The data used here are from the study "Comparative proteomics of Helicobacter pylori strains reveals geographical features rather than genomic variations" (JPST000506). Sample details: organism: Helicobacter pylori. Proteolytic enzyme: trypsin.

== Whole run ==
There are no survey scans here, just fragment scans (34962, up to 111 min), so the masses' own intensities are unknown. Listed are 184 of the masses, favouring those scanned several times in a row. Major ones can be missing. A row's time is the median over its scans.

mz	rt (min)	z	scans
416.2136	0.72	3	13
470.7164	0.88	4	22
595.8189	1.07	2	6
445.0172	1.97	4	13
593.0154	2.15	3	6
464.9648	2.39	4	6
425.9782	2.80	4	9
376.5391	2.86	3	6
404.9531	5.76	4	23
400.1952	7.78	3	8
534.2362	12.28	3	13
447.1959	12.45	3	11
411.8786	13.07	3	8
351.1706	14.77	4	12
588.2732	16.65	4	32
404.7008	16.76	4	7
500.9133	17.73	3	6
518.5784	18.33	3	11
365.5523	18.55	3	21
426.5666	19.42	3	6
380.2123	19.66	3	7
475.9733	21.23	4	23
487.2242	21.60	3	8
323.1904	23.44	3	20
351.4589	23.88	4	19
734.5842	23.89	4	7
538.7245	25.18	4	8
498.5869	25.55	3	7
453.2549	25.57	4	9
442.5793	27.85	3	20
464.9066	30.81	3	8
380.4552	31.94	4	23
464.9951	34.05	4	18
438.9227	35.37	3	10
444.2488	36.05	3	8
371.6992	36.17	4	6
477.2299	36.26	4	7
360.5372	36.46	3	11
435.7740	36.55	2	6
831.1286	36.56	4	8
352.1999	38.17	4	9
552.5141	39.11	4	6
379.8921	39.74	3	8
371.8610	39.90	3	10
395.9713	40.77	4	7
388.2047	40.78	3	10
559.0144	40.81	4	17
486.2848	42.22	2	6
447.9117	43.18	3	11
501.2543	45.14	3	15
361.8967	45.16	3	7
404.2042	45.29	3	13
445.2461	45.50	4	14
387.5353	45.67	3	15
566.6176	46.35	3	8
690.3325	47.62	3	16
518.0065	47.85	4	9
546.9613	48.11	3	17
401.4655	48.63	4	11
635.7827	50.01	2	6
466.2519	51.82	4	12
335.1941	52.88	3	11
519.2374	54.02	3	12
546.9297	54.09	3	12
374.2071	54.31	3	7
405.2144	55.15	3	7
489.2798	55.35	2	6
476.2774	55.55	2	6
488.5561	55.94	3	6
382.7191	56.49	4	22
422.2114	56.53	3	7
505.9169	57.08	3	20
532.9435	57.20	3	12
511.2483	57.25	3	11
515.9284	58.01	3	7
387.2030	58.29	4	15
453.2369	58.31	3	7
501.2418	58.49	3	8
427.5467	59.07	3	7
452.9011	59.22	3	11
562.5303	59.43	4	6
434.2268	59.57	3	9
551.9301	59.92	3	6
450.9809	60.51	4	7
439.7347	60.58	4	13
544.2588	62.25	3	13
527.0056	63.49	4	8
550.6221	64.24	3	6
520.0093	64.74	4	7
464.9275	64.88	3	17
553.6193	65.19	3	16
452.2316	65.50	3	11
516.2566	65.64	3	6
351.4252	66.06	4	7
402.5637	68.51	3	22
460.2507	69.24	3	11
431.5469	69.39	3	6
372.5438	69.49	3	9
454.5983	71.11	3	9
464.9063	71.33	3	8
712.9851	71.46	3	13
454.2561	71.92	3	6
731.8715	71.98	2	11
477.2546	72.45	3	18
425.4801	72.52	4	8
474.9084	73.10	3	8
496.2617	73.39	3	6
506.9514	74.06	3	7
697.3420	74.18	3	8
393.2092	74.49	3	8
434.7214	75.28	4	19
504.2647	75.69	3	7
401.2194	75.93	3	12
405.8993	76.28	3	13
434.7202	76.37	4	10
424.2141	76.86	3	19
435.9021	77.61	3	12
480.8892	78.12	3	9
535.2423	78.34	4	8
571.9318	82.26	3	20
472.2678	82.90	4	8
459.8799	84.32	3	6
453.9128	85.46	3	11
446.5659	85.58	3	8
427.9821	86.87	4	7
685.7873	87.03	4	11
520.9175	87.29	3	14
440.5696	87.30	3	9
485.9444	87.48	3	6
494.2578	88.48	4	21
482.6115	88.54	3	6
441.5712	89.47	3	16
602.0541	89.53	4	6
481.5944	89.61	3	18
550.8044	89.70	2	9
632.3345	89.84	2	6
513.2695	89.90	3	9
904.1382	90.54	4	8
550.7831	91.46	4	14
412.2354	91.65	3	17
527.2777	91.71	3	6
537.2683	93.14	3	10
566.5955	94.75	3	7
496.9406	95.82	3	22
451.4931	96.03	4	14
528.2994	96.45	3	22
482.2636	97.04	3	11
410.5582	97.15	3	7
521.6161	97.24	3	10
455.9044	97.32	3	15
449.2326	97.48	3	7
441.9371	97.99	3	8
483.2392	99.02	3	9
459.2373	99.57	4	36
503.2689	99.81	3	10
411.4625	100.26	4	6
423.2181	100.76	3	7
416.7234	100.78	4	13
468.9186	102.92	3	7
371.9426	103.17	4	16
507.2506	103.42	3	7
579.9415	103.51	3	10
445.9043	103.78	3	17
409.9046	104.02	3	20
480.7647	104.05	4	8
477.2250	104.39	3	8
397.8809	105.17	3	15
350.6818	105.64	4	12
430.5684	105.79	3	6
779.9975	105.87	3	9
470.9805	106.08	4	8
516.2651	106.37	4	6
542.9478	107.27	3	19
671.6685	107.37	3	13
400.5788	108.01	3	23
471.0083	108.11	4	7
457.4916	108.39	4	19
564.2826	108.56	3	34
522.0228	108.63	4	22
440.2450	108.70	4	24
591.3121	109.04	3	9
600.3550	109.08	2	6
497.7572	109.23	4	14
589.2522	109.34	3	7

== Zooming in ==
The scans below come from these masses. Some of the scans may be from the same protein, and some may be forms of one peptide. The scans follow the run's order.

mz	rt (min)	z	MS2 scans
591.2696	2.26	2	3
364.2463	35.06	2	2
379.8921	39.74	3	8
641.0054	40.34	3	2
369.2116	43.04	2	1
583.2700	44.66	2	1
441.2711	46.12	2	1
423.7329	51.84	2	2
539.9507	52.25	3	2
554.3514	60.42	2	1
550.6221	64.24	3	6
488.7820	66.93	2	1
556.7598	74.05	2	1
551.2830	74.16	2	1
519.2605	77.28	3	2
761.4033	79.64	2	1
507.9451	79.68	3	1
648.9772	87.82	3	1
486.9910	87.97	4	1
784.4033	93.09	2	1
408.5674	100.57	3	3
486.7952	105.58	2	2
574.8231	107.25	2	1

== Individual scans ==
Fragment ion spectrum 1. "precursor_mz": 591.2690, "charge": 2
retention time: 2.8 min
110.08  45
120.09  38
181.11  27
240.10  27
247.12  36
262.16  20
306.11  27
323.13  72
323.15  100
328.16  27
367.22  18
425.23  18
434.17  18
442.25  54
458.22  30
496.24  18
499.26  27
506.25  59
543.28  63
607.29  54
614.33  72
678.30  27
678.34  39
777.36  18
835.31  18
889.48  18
Leading candidate: EPNYATPM(ox)SR
Certainty: 0.90
Source protein: cytochrome-c oxidase (ccoN, A0AAC8MZB3)
Ions assigned:
ion	m/z
y2	262.16
b3-H2O	323.13
y4	506.25
y5	607.29
y6-CH4SO	614.33
y6	678.34

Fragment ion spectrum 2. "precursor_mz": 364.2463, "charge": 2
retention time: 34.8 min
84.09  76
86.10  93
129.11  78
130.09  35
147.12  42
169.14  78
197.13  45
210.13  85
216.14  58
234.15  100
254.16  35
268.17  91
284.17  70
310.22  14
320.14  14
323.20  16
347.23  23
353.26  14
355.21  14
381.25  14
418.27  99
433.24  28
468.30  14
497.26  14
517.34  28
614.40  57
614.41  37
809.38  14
Leading candidate: IPVALSK
Certainty: 0.99
Source protein: NAD(P)/FAD-dependent oxidoreductase (C2842_06015, A0AAC8SB88)
Ions assigned:
ion	m/z
y2-H2O	216.14
y2	234.15
b3	310.22
y3	347.23
b4	381.25
y4	418.27
y5	517.34
y6	614.40

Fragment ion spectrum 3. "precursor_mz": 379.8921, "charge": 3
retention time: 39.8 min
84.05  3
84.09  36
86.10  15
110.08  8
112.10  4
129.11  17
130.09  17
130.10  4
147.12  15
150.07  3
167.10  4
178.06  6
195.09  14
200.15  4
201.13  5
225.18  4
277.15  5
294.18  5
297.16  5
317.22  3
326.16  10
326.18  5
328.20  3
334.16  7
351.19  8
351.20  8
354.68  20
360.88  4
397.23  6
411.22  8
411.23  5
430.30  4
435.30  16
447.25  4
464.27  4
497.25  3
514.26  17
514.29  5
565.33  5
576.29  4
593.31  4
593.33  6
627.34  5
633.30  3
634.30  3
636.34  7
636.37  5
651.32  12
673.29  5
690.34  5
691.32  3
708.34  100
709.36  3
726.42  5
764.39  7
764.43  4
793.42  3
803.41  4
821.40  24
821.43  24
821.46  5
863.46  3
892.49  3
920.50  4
Leading candidate: GHRIEDLVAK
Certainty: 0.99
Source protein: Citrate synthase (gltA, Q9ZN37)
Ions assigned:
ion	m/z
b5^2	297.16
y3	317.22
b3-NH3	334.16
b3	351.19
b6^2	354.68
y9^3	360.88
b7^2	411.22
y4	430.30
b4-NH3	447.25
b4	464.27
RIED internal	514.26
b5-NH3	576.29
b5	593.31
b6-H2O	690.34
b6-NH3	691.32
b6	708.34
b7-H2O	803.41
b7	821.43
b8	920.50

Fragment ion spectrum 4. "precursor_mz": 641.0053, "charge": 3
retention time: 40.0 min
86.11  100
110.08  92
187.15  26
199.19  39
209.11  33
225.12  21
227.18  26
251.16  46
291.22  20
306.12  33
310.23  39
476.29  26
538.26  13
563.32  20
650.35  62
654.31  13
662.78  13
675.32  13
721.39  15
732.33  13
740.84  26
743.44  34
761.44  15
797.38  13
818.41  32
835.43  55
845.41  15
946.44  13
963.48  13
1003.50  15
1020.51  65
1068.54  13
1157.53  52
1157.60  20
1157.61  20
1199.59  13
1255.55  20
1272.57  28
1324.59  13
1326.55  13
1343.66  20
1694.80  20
Leading candidate: ILTLHADHGQNASSTTVR
Certainty: 0.99
Source protein: Citrate synthase (gltA, Q9ZN37)
Ions assigned:
ion	m/z
y4	476.29
y5	563.32
y6	650.35
y7	721.39
y14-NH3^2	732.33
y14^2	740.84
y15^2	797.38
y8-NH3	818.41
y8	835.43
y9-NH3	946.44
y9	963.48
y10-NH3	1003.50
y10	1020.51
b10-H2O	1068.54
y12-NH3	1255.55
y16	1694.80

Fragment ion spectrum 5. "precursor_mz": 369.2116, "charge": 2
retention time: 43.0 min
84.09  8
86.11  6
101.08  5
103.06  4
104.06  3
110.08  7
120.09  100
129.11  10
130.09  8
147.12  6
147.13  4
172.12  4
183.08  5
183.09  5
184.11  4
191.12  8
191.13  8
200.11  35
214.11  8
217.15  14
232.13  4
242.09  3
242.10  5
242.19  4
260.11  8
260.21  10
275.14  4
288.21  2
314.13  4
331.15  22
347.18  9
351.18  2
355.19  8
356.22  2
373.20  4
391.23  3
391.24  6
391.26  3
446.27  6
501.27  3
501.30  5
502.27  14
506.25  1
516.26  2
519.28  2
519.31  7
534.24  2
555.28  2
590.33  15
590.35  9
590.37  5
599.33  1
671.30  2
Leading candidate: not identified

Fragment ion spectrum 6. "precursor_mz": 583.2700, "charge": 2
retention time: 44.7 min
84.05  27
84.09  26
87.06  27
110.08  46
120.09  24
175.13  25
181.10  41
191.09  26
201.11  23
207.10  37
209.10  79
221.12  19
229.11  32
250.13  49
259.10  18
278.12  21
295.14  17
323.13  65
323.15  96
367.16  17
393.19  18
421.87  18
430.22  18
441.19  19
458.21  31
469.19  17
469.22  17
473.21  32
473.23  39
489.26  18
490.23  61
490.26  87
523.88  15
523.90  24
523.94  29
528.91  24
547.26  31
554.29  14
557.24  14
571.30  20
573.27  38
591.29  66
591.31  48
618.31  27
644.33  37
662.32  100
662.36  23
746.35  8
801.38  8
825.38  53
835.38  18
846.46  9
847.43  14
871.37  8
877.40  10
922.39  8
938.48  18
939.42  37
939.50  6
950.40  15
Leading candidate: EPNYATPMSR
Certainty: 0.85
Lower-ranked matches: EPNYATPM(ox)AR - 0.15
More than one peptide fits the precursor and some of the fragments.
Source protein: cytochrome-c oxidase (ccoN, A0AAC8MZB3)
Ions assigned for the first candidate:
ion	m/z
b3-H2O	323.13
y6-NH3^2	323.15
y3	393.19
y4-NH3	473.21
y4	490.23
b5-H2O	557.24
y5-H2O	573.27
y5	591.29
y6-H2O	644.33
y6	662.32
y7	825.38
y8-NH3	922.39
y8	939.42

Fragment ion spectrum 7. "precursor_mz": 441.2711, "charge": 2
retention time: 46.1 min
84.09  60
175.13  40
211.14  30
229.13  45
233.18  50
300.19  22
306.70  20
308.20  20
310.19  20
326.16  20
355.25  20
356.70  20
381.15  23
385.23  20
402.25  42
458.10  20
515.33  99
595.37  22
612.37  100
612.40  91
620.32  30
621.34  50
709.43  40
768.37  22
Leading candidate: TAPPLLNR
Certainty: 0.98
Source protein: R.Pab1 family restriction endonuclease (F7218_06130, A0A7K1P137)
Ions assigned:
ion	m/z
y5^2	306.70
y3-NH3	385.23
y3	402.25
y4	515.33
y5-NH3	595.37
y5	612.37
y6	709.43

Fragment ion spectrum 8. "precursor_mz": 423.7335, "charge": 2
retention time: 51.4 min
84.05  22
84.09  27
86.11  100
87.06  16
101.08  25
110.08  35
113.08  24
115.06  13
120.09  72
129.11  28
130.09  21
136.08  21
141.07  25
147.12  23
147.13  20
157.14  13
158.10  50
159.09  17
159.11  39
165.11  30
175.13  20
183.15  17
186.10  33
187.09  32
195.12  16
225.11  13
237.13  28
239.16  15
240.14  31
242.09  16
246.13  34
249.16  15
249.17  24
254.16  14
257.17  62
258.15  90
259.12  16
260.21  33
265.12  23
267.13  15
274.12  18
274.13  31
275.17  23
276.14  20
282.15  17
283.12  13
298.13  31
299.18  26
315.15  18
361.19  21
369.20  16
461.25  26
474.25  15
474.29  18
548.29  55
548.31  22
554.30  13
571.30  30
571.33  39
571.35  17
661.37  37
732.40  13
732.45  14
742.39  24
Leading candidate: NALSWQK
Certainty: 0.90
Source protein: NADH-quinone oxidoreductase subunit (F7209_05265, A0ABD6HJ51)
Ions assigned:
ion	m/z
Imm-W	159.09
y2	275.17
b3	299.18
y3	461.25
y4	548.29
y5	661.37
y6	732.40

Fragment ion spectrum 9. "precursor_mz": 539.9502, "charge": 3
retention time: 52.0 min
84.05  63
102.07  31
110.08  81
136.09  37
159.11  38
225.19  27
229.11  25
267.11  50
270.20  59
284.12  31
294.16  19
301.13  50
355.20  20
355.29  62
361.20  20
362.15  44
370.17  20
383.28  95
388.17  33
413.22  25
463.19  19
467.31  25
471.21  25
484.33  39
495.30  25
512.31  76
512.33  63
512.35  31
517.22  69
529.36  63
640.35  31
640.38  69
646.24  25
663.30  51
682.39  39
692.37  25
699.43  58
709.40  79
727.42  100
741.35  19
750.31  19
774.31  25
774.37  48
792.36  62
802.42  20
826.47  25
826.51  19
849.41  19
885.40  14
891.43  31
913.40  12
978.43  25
Leading candidate: RLLEQSVESYHEK
Certainty: 0.99
Source protein: Fructose-1,6-bisphosphatase class 1 (fbp, A0A0L0Q431)
Ions assigned:
ion	m/z
b6-H2O^2	355.20
a3	355.29
y6-NH3^2	388.17
y3	413.22
b4-NH3	495.30
b4	512.31
b5	640.38
y5	663.30
b6-H2O	709.40
b6	727.42
y6	792.36
b7	826.47
y7	891.43

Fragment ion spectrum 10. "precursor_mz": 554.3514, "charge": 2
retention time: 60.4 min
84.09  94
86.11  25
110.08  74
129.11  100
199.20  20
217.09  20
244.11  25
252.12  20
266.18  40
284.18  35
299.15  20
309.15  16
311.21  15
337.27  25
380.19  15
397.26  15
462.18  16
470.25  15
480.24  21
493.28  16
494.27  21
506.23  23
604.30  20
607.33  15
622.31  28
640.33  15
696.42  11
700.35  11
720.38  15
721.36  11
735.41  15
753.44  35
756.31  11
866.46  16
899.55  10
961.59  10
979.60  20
Leading candidate: KLILENLHK
Certainty: 0.90
Source protein: UDP-4-amino-4,6-dideoxy-N-acetyl-beta-L-altrosamine transaminase (pseC, A0A7K1P253)
Ions assigned:
ion	m/z
y2	284.18
y3	397.26
y4-NH3	494.27
y6-H2O	735.41
b8	961.59
y8	979.60

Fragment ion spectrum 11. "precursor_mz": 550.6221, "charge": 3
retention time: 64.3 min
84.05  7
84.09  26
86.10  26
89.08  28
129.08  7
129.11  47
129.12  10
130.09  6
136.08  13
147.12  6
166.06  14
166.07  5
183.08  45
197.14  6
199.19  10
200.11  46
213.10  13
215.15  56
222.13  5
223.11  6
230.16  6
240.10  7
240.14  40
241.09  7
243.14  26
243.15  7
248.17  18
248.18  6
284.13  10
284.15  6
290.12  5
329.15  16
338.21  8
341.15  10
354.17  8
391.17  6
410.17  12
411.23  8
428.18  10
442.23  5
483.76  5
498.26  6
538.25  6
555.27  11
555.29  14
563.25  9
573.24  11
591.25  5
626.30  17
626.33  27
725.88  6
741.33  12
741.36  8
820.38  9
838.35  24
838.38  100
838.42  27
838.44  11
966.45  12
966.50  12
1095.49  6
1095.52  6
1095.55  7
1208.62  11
Leading candidate: AQEILEKPDAGSYTK
Certainty: 0.99
Source protein: Fructose-1,6-bisphosphatase class 1 (fbp, A0A0L0Q431)
Ions assigned:
ion	m/z
b3	329.15
b4	442.23
y4	498.26
y5-NH3	538.25
y5	555.27
y6	626.33
y13^2	725.88
y7	741.33
y8-H2O	820.38
y8	838.38
y9	966.50
y10	1095.52
b10	1095.55
y11	1208.62

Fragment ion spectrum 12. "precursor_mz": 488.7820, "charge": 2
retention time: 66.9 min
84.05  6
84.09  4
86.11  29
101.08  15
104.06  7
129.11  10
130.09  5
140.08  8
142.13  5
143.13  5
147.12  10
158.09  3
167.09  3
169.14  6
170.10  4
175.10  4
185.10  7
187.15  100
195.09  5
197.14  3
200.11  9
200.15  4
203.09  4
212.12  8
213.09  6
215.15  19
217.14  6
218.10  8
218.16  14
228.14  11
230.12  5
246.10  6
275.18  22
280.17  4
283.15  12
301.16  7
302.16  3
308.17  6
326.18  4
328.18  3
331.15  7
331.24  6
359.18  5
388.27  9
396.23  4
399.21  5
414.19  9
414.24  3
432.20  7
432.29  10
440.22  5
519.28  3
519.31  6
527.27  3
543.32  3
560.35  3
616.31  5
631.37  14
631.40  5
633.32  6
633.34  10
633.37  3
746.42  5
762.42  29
Leading candidate: TLMAQTLAK
Certainty: 0.90
Source protein: ATP-dependent Clp protease ATP-binding subunit ClpX (clpX, O25926)
Ions assigned:
ion	m/z
b3-H2O	328.18
y3	331.24
b4-H2O	399.21
y4	432.29
b5-H2O	527.27
y5-NH3	543.32
y5	560.35
y6	631.37
y7	762.42

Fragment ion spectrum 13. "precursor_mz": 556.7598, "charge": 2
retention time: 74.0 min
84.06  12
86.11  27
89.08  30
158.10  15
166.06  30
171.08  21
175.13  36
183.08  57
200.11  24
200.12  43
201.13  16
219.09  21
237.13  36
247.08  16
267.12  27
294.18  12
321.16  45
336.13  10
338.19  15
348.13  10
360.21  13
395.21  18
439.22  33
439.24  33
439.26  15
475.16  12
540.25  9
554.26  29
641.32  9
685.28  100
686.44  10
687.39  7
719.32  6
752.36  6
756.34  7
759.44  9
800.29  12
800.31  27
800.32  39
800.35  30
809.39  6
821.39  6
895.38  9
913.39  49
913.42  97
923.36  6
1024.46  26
Leading candidate: AQIDMDTYR
Certainty: 0.99
Source protein: tRNA uridine 5-carboxymethylaminomethyl modification enzyme MnmG (mnmG, A0A7K1NYV0)
Ions assigned:
ion	m/z
b2	200.11
y2-NH3	321.16
y2	338.19
y3	439.22
y4	554.26
y6	800.32
y7-H2O	895.38
y7	913.42
y8-NH3	1024.46

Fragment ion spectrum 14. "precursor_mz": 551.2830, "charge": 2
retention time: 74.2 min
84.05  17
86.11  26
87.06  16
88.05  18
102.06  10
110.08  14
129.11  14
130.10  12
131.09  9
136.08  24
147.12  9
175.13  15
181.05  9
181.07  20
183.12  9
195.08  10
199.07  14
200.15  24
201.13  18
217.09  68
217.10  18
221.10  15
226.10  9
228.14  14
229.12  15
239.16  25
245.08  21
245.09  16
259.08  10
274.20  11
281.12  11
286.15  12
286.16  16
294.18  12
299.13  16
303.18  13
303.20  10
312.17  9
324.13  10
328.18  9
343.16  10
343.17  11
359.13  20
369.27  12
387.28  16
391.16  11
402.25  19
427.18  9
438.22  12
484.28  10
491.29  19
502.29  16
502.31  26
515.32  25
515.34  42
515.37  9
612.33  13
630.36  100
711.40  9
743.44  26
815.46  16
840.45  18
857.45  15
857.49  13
Leading candidate: DENIDIVRQ
Certainty: 0.99
Source protein: Outer-membrane lipoprotein carrier protein (lolA, O25474)
Ions assigned:
ion	m/z
b2	245.08
y2-NH3	286.15
y2	303.18
b3	359.13
y3	402.25
y4	515.32
y5	630.36
y6	743.44
y7-NH3	840.45
y7	857.49

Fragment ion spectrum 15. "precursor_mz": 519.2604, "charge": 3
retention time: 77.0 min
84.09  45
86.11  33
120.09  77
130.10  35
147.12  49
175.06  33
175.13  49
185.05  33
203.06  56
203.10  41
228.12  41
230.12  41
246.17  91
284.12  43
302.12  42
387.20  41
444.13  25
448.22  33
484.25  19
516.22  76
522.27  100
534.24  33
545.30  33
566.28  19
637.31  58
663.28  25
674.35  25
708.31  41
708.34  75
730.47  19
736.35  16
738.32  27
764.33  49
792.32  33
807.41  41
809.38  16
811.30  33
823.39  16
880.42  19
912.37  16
Leading candidate: none found

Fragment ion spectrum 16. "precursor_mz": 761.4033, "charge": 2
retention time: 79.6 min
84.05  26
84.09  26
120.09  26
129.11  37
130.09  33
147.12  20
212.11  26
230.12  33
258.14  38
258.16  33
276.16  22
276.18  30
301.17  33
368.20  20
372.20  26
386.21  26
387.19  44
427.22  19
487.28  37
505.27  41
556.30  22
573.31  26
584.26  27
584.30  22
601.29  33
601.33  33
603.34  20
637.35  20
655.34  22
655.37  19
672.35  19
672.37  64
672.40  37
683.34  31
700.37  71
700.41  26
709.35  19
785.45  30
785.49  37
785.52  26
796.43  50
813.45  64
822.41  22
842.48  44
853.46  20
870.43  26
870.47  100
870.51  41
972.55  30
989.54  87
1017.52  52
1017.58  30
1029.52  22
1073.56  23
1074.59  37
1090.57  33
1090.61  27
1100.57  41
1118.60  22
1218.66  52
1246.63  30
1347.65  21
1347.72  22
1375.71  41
Leading candidate: RTTQNVLGFTQEK
Certainty: 0.99
Source protein: ATP-dependent Clp protease ATP-binding subunit ClpX (clpX, O25926)
Ions assigned:
ion	m/z
a1	129.11
y2-H2O	258.14
b2	258.16
y2	276.16
y3-H2O	386.21
y3-NH3	387.19
y4	505.27
y10-H2O^2	573.31
b6-NH3	683.34
b6	700.37
y6	709.35
b7-NH3	796.43
b7	813.45
a8	842.48
b8-NH3	853.46
b8	870.47
y9-H2O	1017.52
a10	1090.61
b10-H2O	1100.57
b10	1118.60
a11	1218.66
b11	1246.63
b12	1375.71

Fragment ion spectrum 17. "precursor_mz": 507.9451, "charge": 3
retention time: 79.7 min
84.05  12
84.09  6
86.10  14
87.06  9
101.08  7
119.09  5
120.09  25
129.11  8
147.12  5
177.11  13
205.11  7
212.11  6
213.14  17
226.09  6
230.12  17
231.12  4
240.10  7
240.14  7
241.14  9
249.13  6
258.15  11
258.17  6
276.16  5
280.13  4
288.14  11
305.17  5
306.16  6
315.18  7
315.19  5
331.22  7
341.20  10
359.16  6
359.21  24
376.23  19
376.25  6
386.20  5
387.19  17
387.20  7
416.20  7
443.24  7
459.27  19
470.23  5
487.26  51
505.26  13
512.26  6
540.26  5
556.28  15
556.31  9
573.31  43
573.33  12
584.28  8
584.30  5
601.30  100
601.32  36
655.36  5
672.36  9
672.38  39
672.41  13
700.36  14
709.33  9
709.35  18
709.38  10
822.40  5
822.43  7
The same neutral mass as scan 16, in a different charge state and at about the same time. Shared peaks include that scan's b2, b6, y2, y4 and y6.
Leading candidate: RTTQNVLGFTQEK
Certainty: 0.99
Source protein: ATP-dependent Clp protease ATP-binding subunit ClpX (clpX, O25926)
Ions assigned:
ion	m/z
b2-H2O	240.14
b2	258.15
y2	276.16
b3	359.21
y3-H2O	386.20
y3-NH3	387.19
b4-NH3	470.23
b4	487.26
y4	505.26
y10-H2O^2	573.31
b5-NH3	584.28
b5	601.30
a6	672.38
b6	700.36
y6	709.35
y7	822.43

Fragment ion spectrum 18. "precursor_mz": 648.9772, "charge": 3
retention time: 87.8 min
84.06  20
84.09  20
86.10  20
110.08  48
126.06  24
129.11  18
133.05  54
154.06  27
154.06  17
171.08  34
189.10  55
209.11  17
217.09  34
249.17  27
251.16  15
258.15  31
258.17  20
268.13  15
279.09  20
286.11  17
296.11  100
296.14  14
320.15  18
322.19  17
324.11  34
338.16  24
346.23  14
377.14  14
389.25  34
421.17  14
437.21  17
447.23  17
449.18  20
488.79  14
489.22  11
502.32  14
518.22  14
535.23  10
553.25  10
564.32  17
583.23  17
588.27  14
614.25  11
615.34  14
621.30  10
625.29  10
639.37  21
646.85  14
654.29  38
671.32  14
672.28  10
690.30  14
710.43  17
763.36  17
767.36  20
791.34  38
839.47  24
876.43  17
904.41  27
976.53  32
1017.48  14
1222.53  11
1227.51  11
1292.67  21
Leading candidate: SEC(cam)YLTSQHEAHILEK
Certainty: 0.90
Source protein: Fructose-1,6-bisphosphatase class 1 (fbp, A0A0L0Q431)
Ions assigned:
ion	m/z
b2	217.09
y2-H2O	258.15
y3	389.25
y4	502.32
y5	639.37
y6	710.43
y7	839.47
y8	976.53
y11	1292.67

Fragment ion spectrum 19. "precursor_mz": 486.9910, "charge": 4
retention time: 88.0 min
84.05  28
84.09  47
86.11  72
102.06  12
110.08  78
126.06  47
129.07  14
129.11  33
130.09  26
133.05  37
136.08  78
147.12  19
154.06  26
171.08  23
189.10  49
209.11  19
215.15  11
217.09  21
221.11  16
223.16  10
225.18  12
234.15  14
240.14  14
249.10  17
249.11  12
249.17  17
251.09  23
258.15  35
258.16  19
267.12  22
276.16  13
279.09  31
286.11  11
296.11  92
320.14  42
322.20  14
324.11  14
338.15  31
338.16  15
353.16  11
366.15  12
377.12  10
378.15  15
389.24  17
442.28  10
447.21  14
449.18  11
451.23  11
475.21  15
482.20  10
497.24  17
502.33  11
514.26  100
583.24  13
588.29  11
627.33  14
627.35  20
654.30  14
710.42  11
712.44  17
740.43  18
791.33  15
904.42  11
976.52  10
The same neutral mass as scan 18, in a different charge state and at about the same time. Recurring here: scan 18's y3, y4, y6 and y8.
Leading candidate: SEC(cam)YLTSQHEAHILEK
Certainty: 0.90
Source protein: Fructose-1,6-bisphosphatase class 1 (fbp, A0A0L0Q431)
Ions assigned:
ion	m/z
y3	389.24
y4	502.33
y6	710.42
y8	976.52

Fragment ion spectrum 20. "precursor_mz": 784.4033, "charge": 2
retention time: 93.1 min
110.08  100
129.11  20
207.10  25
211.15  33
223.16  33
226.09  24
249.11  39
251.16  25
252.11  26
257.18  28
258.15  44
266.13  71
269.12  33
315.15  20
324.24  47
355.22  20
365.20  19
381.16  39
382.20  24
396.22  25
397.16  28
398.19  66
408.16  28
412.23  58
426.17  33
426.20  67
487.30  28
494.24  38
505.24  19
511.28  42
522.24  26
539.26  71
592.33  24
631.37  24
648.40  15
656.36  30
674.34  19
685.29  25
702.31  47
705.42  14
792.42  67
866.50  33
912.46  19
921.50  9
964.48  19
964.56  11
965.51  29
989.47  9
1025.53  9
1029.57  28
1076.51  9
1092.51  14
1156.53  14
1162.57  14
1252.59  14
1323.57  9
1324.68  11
Leading candidate: SSNHLYPILMHQK
Certainty: 0.99
Source protein: UDP-4-amino-4,6-dideoxy-N-acetyl-beta-L-altrosamine transaminase (pseC, A0A7K1P253)
Ions assigned:
ion	m/z
NHL internal	365.20
b4-H2O	408.16
y3	412.23
b4	426.17
b5-NH3	522.24
b5	539.26
y5	656.36
b6-NH3	685.29
b6	702.31
y7	866.50
b8	912.46
b9	1025.53
y8	1029.57

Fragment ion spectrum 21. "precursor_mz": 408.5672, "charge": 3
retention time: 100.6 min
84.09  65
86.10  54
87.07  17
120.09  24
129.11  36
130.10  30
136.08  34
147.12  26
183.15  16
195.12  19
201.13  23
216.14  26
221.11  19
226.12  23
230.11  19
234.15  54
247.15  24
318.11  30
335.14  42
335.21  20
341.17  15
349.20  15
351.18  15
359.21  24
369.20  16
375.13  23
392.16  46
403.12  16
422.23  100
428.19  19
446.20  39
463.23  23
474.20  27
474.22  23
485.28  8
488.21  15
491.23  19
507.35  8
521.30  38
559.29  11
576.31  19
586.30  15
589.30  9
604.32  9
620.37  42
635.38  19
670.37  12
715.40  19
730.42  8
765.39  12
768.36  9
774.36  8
Leading candidate: NGYGVIVVSTSK
Certainty: 0.90
Source protein: Small ribosomal subunit protein uS8 (rpsH, P66621)
Ions assigned:
ion	m/z
y2-H2O	216.14
b3-NH3	318.11
b3	335.14
b4-NH3	375.13
b4	392.16
y4	422.23
b5-NH3	474.20
b5	491.23
y5	521.30
b6-H2O	586.30
b6	604.32
y6	620.37

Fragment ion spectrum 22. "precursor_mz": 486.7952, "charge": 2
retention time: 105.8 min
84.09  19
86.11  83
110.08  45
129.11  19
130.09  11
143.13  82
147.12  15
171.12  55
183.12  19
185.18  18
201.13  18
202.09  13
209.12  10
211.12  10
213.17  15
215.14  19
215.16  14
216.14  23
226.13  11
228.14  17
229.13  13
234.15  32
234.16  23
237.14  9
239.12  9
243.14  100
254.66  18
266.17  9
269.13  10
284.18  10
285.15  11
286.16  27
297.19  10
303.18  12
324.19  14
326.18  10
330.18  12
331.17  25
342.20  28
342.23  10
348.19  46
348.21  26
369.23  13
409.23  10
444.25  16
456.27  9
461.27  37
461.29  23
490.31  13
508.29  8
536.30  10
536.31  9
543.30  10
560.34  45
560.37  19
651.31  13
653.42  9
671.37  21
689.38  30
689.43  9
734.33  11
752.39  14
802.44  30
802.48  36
Leading candidate: AVLEVLNSK
Certainty: 0.99
Source protein: UDP-4-amino-4,6-dideoxy-N-acetyl-beta-L-altrosamine transaminase (pseC, A0A7K1P253)
Ions assigned:
ion	m/z
y2	234.15
y3-H2O	330.18
y3	348.19
y4-NH3	444.25
y4	461.27
y5	560.34
y6-H2O	671.37
y6	689.38
y7	802.48

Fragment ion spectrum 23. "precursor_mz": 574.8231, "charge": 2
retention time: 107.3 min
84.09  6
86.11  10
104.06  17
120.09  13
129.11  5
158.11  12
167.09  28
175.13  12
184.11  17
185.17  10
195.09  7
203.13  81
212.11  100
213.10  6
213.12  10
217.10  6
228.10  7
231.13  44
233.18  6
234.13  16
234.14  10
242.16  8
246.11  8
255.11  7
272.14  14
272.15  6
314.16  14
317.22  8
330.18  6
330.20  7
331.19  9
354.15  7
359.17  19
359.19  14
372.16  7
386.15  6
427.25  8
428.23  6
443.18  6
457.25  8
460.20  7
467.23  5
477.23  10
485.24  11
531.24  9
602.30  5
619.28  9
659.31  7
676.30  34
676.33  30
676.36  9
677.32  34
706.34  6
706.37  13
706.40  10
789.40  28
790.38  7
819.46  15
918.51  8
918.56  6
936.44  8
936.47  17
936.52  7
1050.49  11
Leading candidate: MVVLGSTGSIGK
Certainty: 0.90
Source protein: 1-deoxy-D-xylulose 5-phosphate reductoisomerase (dxr, P56139)
Ions assigned:
ion	m/z
y3	317.22
b3	330.18
y8	706.37
y9	819.46
y10	918.51

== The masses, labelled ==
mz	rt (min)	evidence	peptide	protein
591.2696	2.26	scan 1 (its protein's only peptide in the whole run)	EPNYATPM(ox)SR	ccoN (rests on one peptide)
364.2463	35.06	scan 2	IPVALSK	NAD(P)/FAD-dependent oxidoreductase (A0AAC8SB88)
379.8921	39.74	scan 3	GHRIEDLVAK	gltA
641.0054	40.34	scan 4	ILTLHADHGQNASSTTVR	gltA
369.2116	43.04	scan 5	no label	-
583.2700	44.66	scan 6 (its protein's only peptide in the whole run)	EPNYATPMSR	ccoN (rests on one peptide)
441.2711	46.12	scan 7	TAPPLLNR	R.Pab1 family restriction endonuclease (A0A7K1P137)
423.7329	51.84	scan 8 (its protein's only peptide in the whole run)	NALSWQK	NADH-quinone oxidoreductase subunit (A0ABD6HJ51) (rests on one peptide)
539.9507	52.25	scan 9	RLLEQSVESYHEK	fbp
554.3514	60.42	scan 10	KLILENLHK	pseC
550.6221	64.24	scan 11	AQEILEKPDAGSYTK	fbp
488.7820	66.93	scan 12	TLMAQTLAK	clpX
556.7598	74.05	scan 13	AQIDMDTYR	mnmG
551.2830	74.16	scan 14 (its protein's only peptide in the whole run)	DENIDIVRQ	lolA (rests on one peptide)
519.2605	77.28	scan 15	no label	-
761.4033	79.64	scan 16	RTTQNVLGFTQEK	clpX
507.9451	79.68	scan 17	RTTQNVLGFTQEK	clpX
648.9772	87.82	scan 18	SEC(cam)YLTSQHEAHILEK	fbp
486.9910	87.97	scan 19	SEC(cam)YLTSQHEAHILEK	fbp
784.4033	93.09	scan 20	SSNHLYPILMHQK	pseC
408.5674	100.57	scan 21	NGYGVIVVSTSK	rpsH
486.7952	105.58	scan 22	AVLEVLNSK	pseC
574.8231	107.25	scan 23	MVVLGSTGSIGK	dxr

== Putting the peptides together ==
- Scans 3 and 4: 2 peptides of Citrate synthase (gltA, Q9ZN37). These scans cover residues 70-79 and 231-248 of its 426 residues.
- Scans 9, 11, 18 and 19: 3 peptides of Fructose-1,6-bisphosphatase class 1 (fbp, A0A0L0Q431). These scans cover residues 28-42 and 257-285 of its 290 residues.
- Scans 10, 20 and 22: 3 peptides of UDP-4-amino-4,6-dideoxy-N-acetyl-beta-L-altrosamine transaminase (pseC, A0A7K1P253). These scans cover residues 18-26, 281-293 and 299-307 of its 386 residues.
- Scans 12, 16 and 17: 2 peptides of ATP-dependent Clp protease ATP-binding subunit ClpX (clpX, O25926). These scans cover residues 156-164 and 291-303 of its 446 residues.